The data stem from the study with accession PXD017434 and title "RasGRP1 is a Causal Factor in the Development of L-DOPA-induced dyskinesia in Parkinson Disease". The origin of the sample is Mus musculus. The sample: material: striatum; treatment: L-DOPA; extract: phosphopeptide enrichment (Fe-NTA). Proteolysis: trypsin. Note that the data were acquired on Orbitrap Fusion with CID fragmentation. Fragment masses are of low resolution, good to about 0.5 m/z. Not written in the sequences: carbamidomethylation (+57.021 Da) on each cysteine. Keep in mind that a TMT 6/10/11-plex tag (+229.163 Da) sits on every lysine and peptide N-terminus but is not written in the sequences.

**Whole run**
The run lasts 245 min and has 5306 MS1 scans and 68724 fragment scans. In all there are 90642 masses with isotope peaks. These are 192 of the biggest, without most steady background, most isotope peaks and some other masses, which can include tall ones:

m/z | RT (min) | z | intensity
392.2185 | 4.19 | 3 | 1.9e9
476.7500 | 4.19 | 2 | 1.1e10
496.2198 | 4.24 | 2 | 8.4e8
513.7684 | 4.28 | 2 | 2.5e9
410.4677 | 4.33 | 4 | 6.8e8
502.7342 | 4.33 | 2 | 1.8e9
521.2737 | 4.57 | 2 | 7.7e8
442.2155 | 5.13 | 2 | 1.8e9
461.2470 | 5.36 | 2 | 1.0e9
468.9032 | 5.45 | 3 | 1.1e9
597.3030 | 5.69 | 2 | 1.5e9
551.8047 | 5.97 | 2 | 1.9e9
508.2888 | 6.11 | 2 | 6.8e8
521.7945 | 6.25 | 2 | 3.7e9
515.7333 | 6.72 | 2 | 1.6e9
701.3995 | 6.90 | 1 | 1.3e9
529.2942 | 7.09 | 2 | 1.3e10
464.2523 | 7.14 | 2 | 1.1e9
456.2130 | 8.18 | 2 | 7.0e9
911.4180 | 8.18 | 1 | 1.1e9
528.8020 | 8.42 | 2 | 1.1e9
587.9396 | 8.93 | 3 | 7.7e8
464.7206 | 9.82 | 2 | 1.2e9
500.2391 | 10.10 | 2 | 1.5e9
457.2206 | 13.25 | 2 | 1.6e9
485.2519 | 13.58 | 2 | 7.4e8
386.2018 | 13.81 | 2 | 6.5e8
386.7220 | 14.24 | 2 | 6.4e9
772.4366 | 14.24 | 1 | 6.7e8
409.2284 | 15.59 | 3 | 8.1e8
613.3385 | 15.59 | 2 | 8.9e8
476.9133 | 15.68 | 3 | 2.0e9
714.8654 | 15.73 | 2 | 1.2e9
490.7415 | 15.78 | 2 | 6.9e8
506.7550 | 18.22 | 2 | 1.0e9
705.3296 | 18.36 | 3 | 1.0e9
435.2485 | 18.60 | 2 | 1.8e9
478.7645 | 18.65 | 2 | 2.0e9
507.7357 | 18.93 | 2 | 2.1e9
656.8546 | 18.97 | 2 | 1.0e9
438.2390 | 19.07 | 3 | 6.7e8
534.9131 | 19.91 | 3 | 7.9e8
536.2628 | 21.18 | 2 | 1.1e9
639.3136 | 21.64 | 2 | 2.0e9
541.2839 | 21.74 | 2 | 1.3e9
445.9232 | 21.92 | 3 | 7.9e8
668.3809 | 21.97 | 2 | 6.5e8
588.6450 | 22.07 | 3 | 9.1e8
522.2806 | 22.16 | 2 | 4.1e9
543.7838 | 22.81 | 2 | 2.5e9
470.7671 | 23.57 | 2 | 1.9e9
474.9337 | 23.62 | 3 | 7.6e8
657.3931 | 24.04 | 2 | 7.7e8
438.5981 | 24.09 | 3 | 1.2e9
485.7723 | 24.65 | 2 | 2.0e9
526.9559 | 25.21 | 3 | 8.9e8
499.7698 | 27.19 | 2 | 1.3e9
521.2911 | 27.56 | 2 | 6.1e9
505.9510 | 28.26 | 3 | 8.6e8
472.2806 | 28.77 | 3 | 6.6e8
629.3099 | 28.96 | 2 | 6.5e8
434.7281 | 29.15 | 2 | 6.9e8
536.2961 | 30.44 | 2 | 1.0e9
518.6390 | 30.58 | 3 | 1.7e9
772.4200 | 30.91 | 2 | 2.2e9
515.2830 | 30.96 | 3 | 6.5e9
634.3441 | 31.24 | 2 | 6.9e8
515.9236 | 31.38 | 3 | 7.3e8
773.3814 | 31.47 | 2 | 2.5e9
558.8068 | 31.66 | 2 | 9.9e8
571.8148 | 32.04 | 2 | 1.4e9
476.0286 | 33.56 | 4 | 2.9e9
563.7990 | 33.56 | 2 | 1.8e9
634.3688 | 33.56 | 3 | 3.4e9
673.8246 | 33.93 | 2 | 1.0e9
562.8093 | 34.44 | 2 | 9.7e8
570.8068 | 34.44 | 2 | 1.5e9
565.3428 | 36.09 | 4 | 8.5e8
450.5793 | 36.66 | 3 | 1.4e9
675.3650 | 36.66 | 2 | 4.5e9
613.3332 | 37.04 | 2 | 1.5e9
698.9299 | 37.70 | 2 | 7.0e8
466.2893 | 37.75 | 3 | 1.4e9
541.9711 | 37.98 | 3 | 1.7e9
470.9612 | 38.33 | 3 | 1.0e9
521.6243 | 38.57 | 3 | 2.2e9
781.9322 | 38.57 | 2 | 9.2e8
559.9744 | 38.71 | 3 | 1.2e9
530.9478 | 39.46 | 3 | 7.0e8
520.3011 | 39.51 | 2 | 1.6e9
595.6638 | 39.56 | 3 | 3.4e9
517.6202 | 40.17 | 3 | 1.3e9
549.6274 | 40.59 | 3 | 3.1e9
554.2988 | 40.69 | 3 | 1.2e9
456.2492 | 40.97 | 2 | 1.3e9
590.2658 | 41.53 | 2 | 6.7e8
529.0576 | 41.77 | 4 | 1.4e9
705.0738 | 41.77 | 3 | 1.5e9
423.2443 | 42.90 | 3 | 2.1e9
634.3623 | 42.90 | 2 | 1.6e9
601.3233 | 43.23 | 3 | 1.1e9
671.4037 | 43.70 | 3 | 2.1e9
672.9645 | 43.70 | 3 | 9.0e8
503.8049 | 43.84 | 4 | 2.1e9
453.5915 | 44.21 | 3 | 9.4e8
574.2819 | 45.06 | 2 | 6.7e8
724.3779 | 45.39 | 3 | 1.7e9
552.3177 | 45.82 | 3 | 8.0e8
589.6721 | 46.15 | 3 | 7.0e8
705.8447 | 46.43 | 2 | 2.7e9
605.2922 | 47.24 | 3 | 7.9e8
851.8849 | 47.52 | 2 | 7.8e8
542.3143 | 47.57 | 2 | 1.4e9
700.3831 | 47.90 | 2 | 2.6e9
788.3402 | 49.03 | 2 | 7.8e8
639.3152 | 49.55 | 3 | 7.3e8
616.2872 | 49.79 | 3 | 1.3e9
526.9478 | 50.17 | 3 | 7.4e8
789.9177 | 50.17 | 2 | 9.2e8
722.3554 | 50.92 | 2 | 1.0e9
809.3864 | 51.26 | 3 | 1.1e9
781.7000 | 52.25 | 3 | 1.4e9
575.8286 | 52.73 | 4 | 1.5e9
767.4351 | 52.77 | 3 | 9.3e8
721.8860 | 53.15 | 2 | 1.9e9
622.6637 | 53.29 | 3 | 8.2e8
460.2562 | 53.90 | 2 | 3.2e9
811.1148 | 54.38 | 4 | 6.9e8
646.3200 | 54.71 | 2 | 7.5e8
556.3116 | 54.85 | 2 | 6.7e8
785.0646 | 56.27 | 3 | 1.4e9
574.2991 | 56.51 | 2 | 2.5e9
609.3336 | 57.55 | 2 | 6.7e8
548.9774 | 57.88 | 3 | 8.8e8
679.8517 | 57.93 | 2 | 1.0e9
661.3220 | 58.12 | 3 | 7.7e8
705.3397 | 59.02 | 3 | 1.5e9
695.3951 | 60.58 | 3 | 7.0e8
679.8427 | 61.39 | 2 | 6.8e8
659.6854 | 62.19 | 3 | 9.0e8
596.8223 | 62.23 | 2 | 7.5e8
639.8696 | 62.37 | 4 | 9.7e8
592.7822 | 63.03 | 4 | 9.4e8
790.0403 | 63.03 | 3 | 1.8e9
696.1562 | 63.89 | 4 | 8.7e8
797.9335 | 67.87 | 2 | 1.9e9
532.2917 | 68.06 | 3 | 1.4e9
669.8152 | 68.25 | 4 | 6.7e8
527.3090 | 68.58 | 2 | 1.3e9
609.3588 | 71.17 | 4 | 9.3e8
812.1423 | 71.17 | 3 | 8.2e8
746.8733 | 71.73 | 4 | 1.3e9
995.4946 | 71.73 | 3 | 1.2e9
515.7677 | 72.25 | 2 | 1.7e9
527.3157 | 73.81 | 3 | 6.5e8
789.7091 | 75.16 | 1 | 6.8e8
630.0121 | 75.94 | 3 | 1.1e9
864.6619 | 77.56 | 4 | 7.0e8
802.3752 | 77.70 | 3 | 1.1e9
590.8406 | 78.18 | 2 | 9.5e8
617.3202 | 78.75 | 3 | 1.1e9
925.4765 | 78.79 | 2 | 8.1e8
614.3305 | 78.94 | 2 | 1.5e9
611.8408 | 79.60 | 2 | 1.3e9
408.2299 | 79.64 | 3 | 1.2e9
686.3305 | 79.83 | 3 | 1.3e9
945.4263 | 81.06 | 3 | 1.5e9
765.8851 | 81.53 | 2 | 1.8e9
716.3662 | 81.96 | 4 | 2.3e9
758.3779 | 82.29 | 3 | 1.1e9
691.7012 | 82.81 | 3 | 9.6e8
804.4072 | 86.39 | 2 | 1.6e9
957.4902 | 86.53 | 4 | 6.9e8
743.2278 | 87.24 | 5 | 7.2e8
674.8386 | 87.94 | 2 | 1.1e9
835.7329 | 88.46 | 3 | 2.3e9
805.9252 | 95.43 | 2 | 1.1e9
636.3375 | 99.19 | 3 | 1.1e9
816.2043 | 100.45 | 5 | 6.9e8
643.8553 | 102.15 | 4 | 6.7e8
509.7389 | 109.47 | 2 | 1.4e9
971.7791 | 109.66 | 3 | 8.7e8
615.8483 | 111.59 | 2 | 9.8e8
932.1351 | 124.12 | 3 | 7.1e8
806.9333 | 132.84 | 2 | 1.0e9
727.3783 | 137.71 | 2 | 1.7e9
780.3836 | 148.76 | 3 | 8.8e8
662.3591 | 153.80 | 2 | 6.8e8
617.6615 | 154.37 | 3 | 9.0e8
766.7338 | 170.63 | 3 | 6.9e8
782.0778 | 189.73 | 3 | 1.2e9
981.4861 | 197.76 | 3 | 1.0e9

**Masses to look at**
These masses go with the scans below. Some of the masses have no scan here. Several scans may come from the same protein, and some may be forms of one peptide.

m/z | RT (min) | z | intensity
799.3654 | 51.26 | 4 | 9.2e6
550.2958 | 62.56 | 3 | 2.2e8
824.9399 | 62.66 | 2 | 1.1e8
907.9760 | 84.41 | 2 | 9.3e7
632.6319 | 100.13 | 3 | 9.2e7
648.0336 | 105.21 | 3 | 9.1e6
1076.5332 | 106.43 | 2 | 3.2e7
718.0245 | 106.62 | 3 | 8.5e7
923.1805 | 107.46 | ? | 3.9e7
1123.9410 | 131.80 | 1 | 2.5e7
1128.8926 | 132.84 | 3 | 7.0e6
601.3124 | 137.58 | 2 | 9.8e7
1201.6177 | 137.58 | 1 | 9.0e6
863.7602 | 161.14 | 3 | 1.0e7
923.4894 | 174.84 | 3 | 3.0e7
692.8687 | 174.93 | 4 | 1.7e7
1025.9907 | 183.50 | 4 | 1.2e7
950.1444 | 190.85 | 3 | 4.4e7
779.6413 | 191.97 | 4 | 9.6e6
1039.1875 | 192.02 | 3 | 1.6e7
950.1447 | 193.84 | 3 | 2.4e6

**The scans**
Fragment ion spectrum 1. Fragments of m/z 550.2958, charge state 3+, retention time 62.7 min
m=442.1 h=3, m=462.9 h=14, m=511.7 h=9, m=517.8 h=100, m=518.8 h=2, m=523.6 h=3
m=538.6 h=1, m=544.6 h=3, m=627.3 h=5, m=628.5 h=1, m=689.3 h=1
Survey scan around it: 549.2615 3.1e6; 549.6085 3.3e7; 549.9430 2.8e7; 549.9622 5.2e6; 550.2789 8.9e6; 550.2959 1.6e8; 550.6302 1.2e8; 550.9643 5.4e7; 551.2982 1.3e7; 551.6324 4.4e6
Ion assignments: y9++ (462.9) | b5-H3PO4 (627.3) | b8-H3PO4++ (442.1) | precursor-H3PO4+++ (517.8) | precursor-H2O+++ (544.6) | b5-H3PO4 13C (628.5)
Candidates:
  GLASS[Phospho]PTGGALRPR (0.50)
  GLAS[Phospho]SPTGGALRPR (0.10)
The fragments leave the site open.

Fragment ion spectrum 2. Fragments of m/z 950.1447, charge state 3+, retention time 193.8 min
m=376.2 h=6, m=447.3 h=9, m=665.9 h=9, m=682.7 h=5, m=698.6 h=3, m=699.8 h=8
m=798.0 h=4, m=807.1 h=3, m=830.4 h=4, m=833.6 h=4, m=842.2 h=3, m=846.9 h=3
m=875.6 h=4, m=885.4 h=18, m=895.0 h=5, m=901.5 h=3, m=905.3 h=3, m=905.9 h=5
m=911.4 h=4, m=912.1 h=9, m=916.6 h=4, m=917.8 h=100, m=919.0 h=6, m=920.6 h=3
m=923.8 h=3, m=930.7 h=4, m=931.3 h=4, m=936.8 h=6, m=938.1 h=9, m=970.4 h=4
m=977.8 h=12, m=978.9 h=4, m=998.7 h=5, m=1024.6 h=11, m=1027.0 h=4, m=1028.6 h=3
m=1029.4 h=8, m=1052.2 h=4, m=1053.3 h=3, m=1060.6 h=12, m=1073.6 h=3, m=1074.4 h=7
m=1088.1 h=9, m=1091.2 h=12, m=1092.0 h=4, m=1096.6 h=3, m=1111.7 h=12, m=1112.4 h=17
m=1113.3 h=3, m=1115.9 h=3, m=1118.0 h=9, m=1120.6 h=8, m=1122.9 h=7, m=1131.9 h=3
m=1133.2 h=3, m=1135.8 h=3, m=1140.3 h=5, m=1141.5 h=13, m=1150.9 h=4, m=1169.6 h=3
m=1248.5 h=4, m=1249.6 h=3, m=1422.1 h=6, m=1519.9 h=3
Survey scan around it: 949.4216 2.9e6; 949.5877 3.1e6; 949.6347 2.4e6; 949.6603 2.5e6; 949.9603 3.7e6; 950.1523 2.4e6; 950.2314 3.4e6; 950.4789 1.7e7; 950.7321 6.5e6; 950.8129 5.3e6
Ion assignments: y9 (1060.6) | y19++ (1111.7) | b6 (698.6) | b13 (1519.9) | b20-H3PO4++ (1131.9) | precursor-H3PO4+++ (917.8)
Candidates:
  GSVGPAPS[Phospho]LSELDLRPPS[Phospho]PINLSR (0.45)
  GSVGPAPSLS[Phospho]ELDLRPPS[Phospho]PINLSR (0.30)
  GSVGPAPS[Phospho]LSELDLRPPSPINLS[Phospho]R (0.05)
The fragments leave the site open.

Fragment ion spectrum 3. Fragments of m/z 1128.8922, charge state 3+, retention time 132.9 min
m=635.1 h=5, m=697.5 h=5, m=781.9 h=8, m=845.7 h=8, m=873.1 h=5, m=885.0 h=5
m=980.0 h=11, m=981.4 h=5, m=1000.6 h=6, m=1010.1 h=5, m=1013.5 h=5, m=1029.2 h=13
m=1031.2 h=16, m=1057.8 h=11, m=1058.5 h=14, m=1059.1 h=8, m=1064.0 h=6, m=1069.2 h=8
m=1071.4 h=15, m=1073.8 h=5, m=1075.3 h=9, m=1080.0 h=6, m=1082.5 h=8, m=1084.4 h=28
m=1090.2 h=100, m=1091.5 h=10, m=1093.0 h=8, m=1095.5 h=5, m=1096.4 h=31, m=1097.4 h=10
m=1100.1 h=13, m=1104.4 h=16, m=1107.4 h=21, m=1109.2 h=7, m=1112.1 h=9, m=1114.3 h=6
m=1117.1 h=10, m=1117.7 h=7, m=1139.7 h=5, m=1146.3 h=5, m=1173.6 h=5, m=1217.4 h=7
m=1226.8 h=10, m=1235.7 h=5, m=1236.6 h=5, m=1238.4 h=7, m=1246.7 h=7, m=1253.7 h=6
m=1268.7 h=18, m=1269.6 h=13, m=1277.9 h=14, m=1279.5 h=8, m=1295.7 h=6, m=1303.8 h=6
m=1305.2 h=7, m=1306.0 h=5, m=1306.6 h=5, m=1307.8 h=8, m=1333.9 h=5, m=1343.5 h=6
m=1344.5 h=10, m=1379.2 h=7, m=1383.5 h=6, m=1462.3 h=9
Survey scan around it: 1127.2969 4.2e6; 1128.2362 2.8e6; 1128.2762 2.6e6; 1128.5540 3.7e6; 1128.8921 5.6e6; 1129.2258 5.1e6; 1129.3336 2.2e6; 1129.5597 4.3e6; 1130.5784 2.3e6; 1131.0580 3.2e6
Ion assignments: y4 (697.5) | y9 (1236.6) | y20++ (1058.5) | b8 (1139.7) | b9 (1268.7) | b14++ (845.7) | b19++ (1031.2) | b25++ (1344.5) | b24-H2O++ (1277.9) | b9 13C (1269.6)
Candidates:
  TSLPQHVM[Oxidation]EPPVGAAAAGTSGSS[Phospho]LDSFSK selected as M+1 (0.30)
  TSLPQHVM[Oxidation]EPPVGAAAAGTSGSSLDS[Phospho]FSK selected as M+1 (0.15)
  TSLPQHVM[Oxidation]EPPVGAAAAGTSGSSLDSFS[Phospho]K selected as M+1 (0.15)
  TSLPQHVM[Oxidation]EPPVGAAAAGTSGS[Phospho]SLDSFSK selected as M+1 (0.10)
The fragments leave the site open.

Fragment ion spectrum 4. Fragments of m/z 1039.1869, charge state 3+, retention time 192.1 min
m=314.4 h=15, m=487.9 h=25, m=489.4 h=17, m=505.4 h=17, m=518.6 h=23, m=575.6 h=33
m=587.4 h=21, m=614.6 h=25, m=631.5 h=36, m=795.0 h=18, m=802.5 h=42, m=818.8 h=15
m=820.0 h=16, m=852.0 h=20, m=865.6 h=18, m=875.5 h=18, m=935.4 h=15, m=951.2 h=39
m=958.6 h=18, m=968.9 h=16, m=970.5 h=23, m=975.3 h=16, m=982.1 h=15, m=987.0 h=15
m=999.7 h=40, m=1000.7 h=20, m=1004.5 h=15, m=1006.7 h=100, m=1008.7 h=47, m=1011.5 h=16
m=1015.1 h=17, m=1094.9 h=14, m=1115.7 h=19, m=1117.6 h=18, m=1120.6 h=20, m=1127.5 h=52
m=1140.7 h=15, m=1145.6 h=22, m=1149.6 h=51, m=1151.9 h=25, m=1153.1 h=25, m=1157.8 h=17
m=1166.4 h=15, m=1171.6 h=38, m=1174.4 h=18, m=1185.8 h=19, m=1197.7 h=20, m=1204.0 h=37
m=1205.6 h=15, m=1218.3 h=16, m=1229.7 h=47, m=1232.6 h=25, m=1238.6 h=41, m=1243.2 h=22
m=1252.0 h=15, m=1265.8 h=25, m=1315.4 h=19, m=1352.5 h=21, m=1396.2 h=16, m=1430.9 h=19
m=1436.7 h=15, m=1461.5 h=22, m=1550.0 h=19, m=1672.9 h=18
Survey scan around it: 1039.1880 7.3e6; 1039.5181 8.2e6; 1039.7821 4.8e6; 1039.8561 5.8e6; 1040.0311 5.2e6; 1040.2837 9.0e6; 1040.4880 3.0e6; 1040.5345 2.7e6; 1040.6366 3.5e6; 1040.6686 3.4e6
Ion assignments: y2 (489.4) | y4 (631.5) | y6 (875.5) | y7 (1004.5) | y8 (1117.6) | y9 (1232.6) | y14++ (935.4) | y18++ (1157.8) | b3 (587.4) | b5 (802.5) | b8 (1149.6) | b8++ (575.6) | b13++ (852.0) | b15++ (999.7) | b18++ (1185.8) | b19++ (1243.2) | b15-H3PO4++ (951.2) | b20-H3PO4++ (1229.7) | precursor-H3PO4+++ (1006.7)
Candidates:
  IEDSQPHIPLIDDT[Phospho]DLEEDAALK (0.99)

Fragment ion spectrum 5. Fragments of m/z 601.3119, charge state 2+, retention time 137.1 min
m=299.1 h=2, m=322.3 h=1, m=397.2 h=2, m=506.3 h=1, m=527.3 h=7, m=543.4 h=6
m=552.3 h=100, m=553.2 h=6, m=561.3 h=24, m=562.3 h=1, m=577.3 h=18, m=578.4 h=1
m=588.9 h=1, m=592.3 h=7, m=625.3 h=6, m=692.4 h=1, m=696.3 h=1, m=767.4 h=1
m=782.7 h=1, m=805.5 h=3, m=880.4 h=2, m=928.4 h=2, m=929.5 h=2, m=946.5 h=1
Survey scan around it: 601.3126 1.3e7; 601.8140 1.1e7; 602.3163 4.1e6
Ion assignments: y5 (577.3) | y7 (805.5) | b1 (397.2) | b3 (625.3) | b5 (767.4) | b6 (880.4) | b3-H3PO4 (527.3) | b7-H3PO4 (929.5) | precursor-H3PO4++ (552.3) | precursor-H2O++ (592.3) | y5 13C (578.4)
Candidates:
  S[Phospho]IDAALFR (0.99)

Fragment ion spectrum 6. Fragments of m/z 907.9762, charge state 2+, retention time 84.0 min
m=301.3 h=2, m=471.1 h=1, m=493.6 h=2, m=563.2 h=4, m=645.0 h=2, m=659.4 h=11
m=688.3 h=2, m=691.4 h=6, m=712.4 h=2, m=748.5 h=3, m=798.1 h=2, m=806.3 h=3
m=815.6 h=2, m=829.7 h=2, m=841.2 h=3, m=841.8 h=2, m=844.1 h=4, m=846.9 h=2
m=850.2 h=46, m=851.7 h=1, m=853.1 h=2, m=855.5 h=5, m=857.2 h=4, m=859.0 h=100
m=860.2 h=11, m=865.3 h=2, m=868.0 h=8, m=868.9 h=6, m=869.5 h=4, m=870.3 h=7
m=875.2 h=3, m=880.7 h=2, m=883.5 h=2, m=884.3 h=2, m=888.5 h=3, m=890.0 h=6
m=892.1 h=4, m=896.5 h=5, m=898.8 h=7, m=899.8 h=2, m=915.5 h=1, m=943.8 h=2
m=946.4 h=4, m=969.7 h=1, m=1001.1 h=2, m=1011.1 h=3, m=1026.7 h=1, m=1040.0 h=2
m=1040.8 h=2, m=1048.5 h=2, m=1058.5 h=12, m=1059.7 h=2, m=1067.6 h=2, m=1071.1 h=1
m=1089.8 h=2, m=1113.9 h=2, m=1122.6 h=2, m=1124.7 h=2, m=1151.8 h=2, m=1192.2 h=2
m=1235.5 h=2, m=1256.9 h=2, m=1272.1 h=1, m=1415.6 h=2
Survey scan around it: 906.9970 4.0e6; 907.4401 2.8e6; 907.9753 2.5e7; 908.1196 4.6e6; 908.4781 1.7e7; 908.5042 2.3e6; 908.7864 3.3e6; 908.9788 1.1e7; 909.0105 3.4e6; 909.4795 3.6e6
Ion assignments: y4 (659.4) | y11 (1415.6) | b1 (301.3) | b4 (691.4) | b5 (748.5) | b12++ (855.5) | y6-H3PO4 (815.6) | y6-NH3 (896.5) | y9-H3PO4 (1026.7) | b7-H2O (884.3) | b9-H3PO4 (1058.5) | precursor-H3PO4++ (859.0) | b9-H3PO4 13C (1059.7)
Candidates:
  AVYQGPGSS[Phospho]PVKS (0.80)
  AVYQGPGS[Phospho]SPVKS (0.20)
The fragments leave the site open.

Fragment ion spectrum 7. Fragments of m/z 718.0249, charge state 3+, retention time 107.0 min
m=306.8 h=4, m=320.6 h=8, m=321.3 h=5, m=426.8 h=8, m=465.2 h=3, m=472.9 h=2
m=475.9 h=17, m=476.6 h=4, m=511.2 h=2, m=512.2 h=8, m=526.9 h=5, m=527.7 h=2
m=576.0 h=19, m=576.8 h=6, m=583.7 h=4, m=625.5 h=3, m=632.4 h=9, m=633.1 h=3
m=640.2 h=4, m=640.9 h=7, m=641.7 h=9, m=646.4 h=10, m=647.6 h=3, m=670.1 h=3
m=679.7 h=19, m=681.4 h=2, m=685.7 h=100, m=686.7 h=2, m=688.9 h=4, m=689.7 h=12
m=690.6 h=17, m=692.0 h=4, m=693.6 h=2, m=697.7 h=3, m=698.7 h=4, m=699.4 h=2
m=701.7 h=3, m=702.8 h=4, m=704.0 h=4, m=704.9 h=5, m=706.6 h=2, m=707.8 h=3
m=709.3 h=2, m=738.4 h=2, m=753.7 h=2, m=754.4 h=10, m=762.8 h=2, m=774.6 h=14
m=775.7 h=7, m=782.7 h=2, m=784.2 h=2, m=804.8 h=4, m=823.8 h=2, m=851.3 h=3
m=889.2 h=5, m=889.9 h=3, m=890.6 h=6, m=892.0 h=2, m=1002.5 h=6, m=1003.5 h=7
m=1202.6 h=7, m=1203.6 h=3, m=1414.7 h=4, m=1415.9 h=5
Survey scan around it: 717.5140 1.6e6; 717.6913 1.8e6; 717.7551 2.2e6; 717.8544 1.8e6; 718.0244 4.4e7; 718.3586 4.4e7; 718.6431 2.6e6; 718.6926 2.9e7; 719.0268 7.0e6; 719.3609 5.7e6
Ion assignments: y6 (646.4) | y8 (774.6) | y10 (1002.5) | y12 (1202.6) | y14 (1414.7) | y14++ (707.8) | b4 (738.4) | b6++ (475.9) | b8++ (576.0) | b9++ (632.4) | b10++ (689.7) | b3-H3PO4 (512.2) | b4-H3PO4++ (320.6) | b6-H3PO4++ (426.8) | b7-H2O (1003.5) | b8-H3PO4++ (526.9) | b10-H3PO4++ (640.9) | b12-H3PO4++ (704.9) | precursor-H3PO4+++ (685.7) | y6 13C (647.6) | y8 13C (775.7) | y12 13C (1203.6)
Candidates:
  RGS[Phospho]QPDAELDGAGTSLLR (0.99)

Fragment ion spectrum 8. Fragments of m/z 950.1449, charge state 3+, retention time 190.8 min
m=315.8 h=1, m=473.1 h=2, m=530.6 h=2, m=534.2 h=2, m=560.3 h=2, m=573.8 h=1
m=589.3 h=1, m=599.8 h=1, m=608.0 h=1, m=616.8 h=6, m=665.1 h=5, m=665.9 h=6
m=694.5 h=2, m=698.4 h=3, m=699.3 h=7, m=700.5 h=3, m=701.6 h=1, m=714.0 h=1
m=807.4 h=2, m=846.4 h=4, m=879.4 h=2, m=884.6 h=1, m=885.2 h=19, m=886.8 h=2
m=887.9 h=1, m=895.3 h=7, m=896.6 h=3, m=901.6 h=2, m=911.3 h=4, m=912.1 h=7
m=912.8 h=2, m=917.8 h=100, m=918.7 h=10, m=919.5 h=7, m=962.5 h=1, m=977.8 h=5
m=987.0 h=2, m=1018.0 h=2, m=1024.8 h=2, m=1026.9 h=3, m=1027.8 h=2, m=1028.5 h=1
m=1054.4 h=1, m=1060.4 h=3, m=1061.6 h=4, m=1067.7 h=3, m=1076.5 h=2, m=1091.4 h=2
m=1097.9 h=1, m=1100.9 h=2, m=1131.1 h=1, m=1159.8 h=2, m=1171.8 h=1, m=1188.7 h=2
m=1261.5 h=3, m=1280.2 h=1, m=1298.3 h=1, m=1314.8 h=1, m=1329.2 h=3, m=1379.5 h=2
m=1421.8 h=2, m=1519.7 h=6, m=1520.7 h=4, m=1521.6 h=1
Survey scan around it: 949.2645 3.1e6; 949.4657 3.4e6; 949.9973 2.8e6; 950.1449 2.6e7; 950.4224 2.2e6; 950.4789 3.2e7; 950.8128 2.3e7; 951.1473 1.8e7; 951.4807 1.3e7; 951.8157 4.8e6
Ion assignments: y6 (699.3) | y9 (1060.4) | b6 (698.4) | b13 (1519.7) | b13-H3PO4 (1421.8) | b15-H3PO4++ (846.4) | precursor-H3PO4+++ (917.8) | y6 13C (700.5) | b13 13C (1520.7)
Candidates:
  GSVGPAPS[Phospho]LSELDLRPPS[Phospho]PINLSR (0.45)
  GSVGPAPSLS[Phospho]ELDLRPPS[Phospho]PINLSR (0.35)
The fragments leave the site open.

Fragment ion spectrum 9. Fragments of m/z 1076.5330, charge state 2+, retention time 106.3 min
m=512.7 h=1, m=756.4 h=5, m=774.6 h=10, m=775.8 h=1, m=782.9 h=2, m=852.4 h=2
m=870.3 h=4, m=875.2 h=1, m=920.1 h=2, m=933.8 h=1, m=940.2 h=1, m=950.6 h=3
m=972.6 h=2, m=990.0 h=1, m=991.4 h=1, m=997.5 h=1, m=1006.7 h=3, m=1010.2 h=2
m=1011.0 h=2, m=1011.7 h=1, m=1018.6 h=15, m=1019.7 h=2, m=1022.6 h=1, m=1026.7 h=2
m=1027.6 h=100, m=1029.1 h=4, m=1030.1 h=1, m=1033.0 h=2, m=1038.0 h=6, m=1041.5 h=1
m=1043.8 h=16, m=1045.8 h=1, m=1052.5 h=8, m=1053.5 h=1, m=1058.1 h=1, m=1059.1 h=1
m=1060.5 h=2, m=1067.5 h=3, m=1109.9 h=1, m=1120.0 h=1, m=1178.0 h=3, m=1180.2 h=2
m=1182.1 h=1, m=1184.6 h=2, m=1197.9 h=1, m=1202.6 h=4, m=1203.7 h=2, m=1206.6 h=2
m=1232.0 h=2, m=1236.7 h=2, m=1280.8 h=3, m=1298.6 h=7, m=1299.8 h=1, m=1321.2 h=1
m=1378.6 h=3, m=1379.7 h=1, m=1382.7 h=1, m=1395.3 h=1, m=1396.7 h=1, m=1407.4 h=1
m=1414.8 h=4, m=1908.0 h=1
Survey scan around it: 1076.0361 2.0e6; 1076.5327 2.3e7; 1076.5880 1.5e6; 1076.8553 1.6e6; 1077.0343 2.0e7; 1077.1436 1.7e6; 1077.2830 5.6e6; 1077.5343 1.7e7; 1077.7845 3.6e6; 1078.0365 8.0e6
The same neutral mass as scan 7, at another charge. Recurring here: scan 7's y8, y12 and y14.
Ion assignments: y8 (774.6) | y12 (1202.6) | y14 (1414.8) | b6 (950.6) | b10 (1378.6) | y8-H2O (756.4) | y12-H2O (1184.6) | b6-H3PO4 (852.4) | b8-H3PO4 (1052.5) | b10-H3PO4 (1280.8) | precursor-H3PO4++ (1027.6) | precursor-H2O++ (1067.5) | y8 13C (775.8) | b8-H3PO4 13C (1053.5) | y12 13C (1203.7) | b10 13C (1379.7)
Candidates:
  RGS[Phospho]QPDAELDGAGTSLLR (0.85)

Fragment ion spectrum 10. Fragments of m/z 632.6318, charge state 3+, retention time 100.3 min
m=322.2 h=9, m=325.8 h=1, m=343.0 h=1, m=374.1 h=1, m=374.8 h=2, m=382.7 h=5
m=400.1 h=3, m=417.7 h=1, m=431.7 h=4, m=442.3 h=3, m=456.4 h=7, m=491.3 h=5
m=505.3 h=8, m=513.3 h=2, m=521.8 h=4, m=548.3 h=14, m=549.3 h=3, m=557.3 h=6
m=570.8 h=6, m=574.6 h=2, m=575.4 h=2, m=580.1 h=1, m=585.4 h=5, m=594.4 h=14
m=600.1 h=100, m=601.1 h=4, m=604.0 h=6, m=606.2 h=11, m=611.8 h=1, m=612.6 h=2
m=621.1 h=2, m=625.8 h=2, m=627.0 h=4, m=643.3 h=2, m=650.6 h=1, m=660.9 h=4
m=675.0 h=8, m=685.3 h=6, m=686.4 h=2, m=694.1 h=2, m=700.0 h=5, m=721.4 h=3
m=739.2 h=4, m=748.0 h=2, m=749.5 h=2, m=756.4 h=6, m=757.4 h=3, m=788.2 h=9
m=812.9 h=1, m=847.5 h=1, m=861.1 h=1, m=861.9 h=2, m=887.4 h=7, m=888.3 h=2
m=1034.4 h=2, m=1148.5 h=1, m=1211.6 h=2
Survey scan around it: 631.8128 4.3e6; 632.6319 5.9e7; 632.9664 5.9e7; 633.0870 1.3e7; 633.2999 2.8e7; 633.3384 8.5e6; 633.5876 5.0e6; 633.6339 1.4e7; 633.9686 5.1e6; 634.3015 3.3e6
Ion assignments: y2 (322.2) | y4 (548.3) | y5 (685.3) | y6 (756.4) | y7 (887.4) | y9 (1148.5) | y11++ (700.0) | b5++ (431.7) | b6++ (505.3) | b7++ (570.8) | b8 (1211.6) | b8++ (606.2) | b11++ (788.2) | b2-H3PO4 (400.1) | b5-H3PO4++ (382.7) | b6-H3PO4++ (456.4) | b7-H3PO4++ (521.8) | b8-H3PO4++ (557.3) | precursor-H3PO4+++ (600.1) | y4 13C (549.3) | y5 13C (686.4) | y6 13C (757.4) | y7 13C (888.3)
Candidates:
  TS[Phospho]IHNFMAHPEFR (0.65)
  T[Phospho]SIHNFMAHPEFR (0.30)
The fragments leave the site open.

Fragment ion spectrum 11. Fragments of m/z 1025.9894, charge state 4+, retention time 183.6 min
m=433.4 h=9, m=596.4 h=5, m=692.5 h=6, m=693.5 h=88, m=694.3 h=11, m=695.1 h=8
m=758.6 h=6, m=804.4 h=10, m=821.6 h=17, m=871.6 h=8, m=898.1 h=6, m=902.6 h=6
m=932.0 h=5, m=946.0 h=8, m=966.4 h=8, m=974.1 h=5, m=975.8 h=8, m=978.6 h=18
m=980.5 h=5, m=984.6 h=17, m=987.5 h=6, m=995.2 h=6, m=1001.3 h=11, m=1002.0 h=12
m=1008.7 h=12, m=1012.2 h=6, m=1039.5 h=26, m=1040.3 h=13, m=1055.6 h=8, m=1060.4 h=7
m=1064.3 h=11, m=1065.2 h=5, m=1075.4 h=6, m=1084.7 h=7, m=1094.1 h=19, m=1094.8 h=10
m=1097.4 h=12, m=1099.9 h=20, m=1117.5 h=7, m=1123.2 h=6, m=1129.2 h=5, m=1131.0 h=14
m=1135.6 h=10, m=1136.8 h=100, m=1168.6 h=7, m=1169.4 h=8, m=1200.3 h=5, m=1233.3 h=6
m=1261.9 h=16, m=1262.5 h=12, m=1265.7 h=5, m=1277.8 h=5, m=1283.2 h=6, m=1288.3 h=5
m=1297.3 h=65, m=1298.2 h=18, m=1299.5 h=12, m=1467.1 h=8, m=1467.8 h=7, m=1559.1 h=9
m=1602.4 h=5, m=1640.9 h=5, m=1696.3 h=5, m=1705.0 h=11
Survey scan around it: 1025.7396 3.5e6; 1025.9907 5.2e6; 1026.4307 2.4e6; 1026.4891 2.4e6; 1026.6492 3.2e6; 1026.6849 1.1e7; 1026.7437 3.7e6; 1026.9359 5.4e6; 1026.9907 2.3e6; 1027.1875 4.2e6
Ion assignments: y2 (433.4) | y3 (596.4) | y4 (693.5) | y5 (821.6) | y6 (984.6) | y7 (1055.6) | y8 (1168.6) | y19++ (1233.3) | b4 (758.6) | b19++ (1261.9) | b20++ (1297.3) | b23++ (1467.1) | b23+++ (978.6) | b25++ (1559.1) | b26+++ (1094.1) | b27+++ (1136.8) | b15-H2O++ (1008.7) | b20-H2O++ (1288.3) | a6 (902.6) | y4 13C (694.3)
Candidates:
  EHMMDGVTTRTFCGT[Phospho]PDYIAPEIIAYQPYGK selected as M+1 (0.80)
  EHMMDGVTTRTFCGTPDY[Phospho]IAPEIIAYQPYGK selected as M+1 (0.10)
The fragments leave the site open.

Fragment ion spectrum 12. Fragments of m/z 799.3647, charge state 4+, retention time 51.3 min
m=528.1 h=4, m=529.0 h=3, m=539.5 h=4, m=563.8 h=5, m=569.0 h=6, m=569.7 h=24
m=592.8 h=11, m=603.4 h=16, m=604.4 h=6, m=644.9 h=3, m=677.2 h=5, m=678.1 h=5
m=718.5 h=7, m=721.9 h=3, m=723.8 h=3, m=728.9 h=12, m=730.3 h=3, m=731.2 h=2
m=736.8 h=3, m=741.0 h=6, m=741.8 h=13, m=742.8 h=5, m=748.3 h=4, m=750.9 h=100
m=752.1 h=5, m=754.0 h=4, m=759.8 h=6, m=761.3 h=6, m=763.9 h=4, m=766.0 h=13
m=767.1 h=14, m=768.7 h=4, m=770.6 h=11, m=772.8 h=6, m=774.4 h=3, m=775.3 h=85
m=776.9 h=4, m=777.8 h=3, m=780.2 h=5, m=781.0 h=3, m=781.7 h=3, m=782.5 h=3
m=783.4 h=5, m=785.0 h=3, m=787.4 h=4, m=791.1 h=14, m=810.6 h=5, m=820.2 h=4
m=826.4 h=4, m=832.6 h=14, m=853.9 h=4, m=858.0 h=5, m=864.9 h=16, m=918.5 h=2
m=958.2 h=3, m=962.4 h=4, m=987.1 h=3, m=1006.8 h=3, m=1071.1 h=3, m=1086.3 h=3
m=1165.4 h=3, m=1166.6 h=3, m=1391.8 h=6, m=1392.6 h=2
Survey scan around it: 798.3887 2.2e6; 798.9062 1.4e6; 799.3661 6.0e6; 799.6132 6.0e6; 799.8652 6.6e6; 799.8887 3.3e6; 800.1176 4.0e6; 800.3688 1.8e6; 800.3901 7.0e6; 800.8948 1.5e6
Ion assignments: y6 (603.4) | y7 (718.5) | y13 (1391.8) | y15++ (858.0) | b10++ (592.8) | b22+++ (864.9) | b10-NH3 (1166.6) | b15-H3PO4+++ (569.7) | precursor-H3PO4++++ (775.3) | y6 13C (604.4) | y13 13C (1392.6)
Candidates:
  RGPAEGEEAGPAERS[Phospho]PECSTVDGGSQVR (0.80)
  RGPAEGEEAGPAERSPECS[Phospho]TVDGGSQVR (0.10)
The fragments leave the site open.

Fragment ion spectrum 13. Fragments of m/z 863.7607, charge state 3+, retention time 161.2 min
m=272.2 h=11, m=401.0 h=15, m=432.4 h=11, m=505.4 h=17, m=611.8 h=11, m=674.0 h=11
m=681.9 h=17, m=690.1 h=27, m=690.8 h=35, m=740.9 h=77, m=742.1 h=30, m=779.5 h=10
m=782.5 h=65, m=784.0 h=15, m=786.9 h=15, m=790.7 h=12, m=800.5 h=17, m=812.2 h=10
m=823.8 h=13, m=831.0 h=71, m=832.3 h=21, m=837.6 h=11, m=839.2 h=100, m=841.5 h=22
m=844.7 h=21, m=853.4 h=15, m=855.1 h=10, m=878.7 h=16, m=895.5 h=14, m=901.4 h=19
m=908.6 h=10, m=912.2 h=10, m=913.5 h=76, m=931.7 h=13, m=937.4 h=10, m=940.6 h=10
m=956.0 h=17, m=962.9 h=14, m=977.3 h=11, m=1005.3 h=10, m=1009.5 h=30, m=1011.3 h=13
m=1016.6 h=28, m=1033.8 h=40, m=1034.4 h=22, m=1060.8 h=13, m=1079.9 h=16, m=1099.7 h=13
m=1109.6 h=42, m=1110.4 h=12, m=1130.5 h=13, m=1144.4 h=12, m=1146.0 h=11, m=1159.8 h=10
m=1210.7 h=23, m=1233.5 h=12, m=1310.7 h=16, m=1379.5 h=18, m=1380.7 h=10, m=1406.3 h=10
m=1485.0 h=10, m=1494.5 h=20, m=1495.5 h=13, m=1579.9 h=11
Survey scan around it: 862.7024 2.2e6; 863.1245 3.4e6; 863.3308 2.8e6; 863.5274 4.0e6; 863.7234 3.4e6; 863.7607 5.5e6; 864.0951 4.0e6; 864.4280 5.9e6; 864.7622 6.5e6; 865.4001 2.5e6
Ion assignments: y4 (432.4) | y14 (1379.5) | y14++ (690.8) | y15++ (740.9) | y16++ (790.7) | y17++ (839.2) | b7 (800.5) | b8 (913.5) | b10 (1109.6) | b11 (1210.7) | b7-H2O (782.5) | b13-H2O++ (674.0) | y18++ or b8-H2O (895.5) | precursor-H3PO4+++ (831.0) | b10 13C (1110.4)
Candidates:
  NAAGEAGLPVTPGSGPWGS[Phospho]AASLGR (0.60)
  NAAGEAGLPVTPGS[Phospho]GPWGSAASLGR (0.15)
  NAAGEAGLPVTPGSGPWGSAAS[Phospho]LGR (0.10)
The fragments leave the site open.

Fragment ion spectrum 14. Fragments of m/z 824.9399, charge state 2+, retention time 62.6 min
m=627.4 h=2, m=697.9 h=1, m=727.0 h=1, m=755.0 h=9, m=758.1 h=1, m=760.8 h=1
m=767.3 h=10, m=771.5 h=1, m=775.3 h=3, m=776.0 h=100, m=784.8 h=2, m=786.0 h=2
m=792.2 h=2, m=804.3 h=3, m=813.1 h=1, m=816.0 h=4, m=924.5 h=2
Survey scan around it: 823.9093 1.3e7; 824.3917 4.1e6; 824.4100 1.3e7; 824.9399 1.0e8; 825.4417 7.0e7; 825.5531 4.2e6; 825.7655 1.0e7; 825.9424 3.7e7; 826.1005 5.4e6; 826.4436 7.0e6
Ion assignments: b5-H3PO4 (627.4) | b6-H2O (804.3) | precursor-H3PO4++ (776.0) | precursor-H2O++ (816.0)
Candidates:
  GLASS[Phospho]PTGGALRPR (0.45)
  GLAS[Phospho]SPTGGALRPR (0.10)
The fragments leave the site open.

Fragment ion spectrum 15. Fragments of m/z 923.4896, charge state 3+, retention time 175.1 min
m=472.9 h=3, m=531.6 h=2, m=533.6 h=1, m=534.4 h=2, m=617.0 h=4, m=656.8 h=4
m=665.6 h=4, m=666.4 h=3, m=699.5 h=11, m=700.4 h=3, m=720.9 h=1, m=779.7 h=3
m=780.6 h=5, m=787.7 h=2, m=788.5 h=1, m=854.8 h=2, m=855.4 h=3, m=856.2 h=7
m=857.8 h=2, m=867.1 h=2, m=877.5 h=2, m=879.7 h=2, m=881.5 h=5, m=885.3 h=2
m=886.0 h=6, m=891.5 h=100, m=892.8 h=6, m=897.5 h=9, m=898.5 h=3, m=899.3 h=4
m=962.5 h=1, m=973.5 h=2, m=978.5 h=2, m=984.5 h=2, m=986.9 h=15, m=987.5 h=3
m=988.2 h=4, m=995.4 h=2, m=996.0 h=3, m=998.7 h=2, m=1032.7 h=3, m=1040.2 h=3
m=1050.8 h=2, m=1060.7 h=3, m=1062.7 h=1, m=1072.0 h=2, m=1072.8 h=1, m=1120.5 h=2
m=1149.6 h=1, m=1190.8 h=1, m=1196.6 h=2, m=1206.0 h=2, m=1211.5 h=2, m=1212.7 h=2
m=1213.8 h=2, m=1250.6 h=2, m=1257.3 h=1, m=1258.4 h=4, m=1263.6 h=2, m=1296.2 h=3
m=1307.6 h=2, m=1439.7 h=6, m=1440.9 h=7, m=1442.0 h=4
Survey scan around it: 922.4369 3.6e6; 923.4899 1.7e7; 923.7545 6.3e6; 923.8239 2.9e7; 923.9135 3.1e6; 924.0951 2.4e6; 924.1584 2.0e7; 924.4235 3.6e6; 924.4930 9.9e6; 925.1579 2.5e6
Ion assignments: y6 (699.5) | y9 (1060.7) | y11++ (665.6) | y13++ (779.7) | b13 (1439.7) | b18-H3PO4++ (986.9) | y6 13C (700.4)
Candidates:
  GSVGPAPSLSELDLRPPS[Phospho]PINLSR (0.85)

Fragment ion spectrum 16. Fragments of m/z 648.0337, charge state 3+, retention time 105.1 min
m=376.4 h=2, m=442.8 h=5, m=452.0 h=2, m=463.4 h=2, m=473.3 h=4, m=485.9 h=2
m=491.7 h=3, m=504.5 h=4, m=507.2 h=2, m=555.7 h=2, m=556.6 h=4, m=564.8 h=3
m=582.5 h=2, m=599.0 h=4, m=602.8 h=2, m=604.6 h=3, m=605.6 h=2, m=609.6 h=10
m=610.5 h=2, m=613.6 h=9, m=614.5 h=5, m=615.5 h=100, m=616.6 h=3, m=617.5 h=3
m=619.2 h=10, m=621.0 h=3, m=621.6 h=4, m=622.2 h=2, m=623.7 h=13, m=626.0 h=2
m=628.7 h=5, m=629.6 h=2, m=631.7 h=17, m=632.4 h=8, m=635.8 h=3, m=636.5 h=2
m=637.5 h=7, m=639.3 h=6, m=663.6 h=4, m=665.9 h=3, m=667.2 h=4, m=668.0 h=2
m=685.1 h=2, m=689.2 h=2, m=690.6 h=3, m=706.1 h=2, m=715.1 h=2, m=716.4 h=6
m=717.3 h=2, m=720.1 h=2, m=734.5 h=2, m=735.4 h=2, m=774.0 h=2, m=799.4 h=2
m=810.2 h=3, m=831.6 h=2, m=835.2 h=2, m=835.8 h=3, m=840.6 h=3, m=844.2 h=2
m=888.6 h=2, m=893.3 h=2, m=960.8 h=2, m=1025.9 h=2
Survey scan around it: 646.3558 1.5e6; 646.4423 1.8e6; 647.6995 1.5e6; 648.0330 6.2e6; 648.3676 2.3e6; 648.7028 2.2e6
Ion assignments: y2 (504.5) | y4 (716.4) | b6++ (613.6) | b7++ (663.6) | b8++ (720.1) | b4-H3PO4++ (442.8) | b6-H3PO4++ (564.8) | precursor-H3PO4+++ (615.5) | y4 13C (717.3)
Candidates:
  S[Phospho]LKDEDVLQK (0.99)

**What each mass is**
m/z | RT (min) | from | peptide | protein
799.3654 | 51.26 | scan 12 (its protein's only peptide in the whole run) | RGPAEGEEAGPAERS[Phospho]PECSTVDGGSQVR (site uncertain) | Ppp1r12c (rests on one peptide)
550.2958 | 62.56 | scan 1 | GLASS[Phospho]PTGGALRPR (only a guess) | Prrt3, if the peptide is right
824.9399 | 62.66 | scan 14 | GLASS[Phospho]PTGGALRPR (only a guess) | Prrt3, if the peptide is right
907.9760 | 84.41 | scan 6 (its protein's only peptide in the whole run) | AVYQGPGSS[Phospho]PVKS (site uncertain) | Comt (rests on one peptide)
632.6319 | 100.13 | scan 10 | TS[Phospho]IHNFMAHPEFR (site uncertain) | Atp2b2
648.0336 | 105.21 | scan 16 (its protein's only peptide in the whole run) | S[Phospho]LKDEDVLQK | Tecr (rests on one peptide)
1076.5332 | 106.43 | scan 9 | RGS[Phospho]QPDAELDGAGTSLLR | Prrt3
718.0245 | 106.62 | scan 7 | RGS[Phospho]QPDAELDGAGTSLLR | Prrt3
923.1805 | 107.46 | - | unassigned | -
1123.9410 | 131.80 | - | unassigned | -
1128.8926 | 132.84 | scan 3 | TSLPQHVM[Oxidation]EPPVGAAAAGTSGSS[Phospho]LDSFSK selected as M+1 (only a guess) | Prrt3, if the peptide is right
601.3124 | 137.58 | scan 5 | S[Phospho]IDAALFR | Prrt3
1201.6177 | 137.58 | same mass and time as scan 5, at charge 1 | S[Phospho]IDAALFR | Prrt3
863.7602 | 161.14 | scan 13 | NAAGEAGLPVTPGSGPWGS[Phospho]AASLGR (site uncertain) | Prrt3
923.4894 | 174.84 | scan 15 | GSVGPAPSLSELDLRPPS[Phospho]PINLSR | Prrt3
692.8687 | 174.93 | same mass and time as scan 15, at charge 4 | GSVGPAPSLSELDLRPPS[Phospho]PINLSR | Prrt3
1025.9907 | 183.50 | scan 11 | EHMMDGVTTRTFCGT[Phospho]PDYIAPEIIAYQPYGK selected as M+1 (site uncertain) | Prkca
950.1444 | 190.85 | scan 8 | GSVGPAPS[Phospho]LSELDLRPPS[Phospho]PINLSR (only a guess) | Prrt3, if the peptide is right
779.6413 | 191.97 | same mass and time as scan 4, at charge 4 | IEDSQPHIPLIDDT[Phospho]DLEEDAALK | Atp2b2
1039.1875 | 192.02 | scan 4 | IEDSQPHIPLIDDT[Phospho]DLEEDAALK | Atp2b2
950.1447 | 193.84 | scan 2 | GSVGPAPS[Phospho]LSELDLRPPS[Phospho]PINLSR (only a guess) | Prrt3, if the peptide is right

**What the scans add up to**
- Scans 4 and 10: 2 peptides of Plasma membrane calcium-transporting ATPase 2 (Atp2b2, Q9R0K7). These scans cover residues 1117-1152 of its 1198 residues.
- Scans 5, 7, 9, 13 and 15: 4 peptides of Proline-rich transmembrane protein 3 (Prrt3, Q6PE13). These scans cover residues 747-771, 782-813 and 843-860 of its 971 residues. Scans 1, 2, 3, 8 and 14 may belong here too.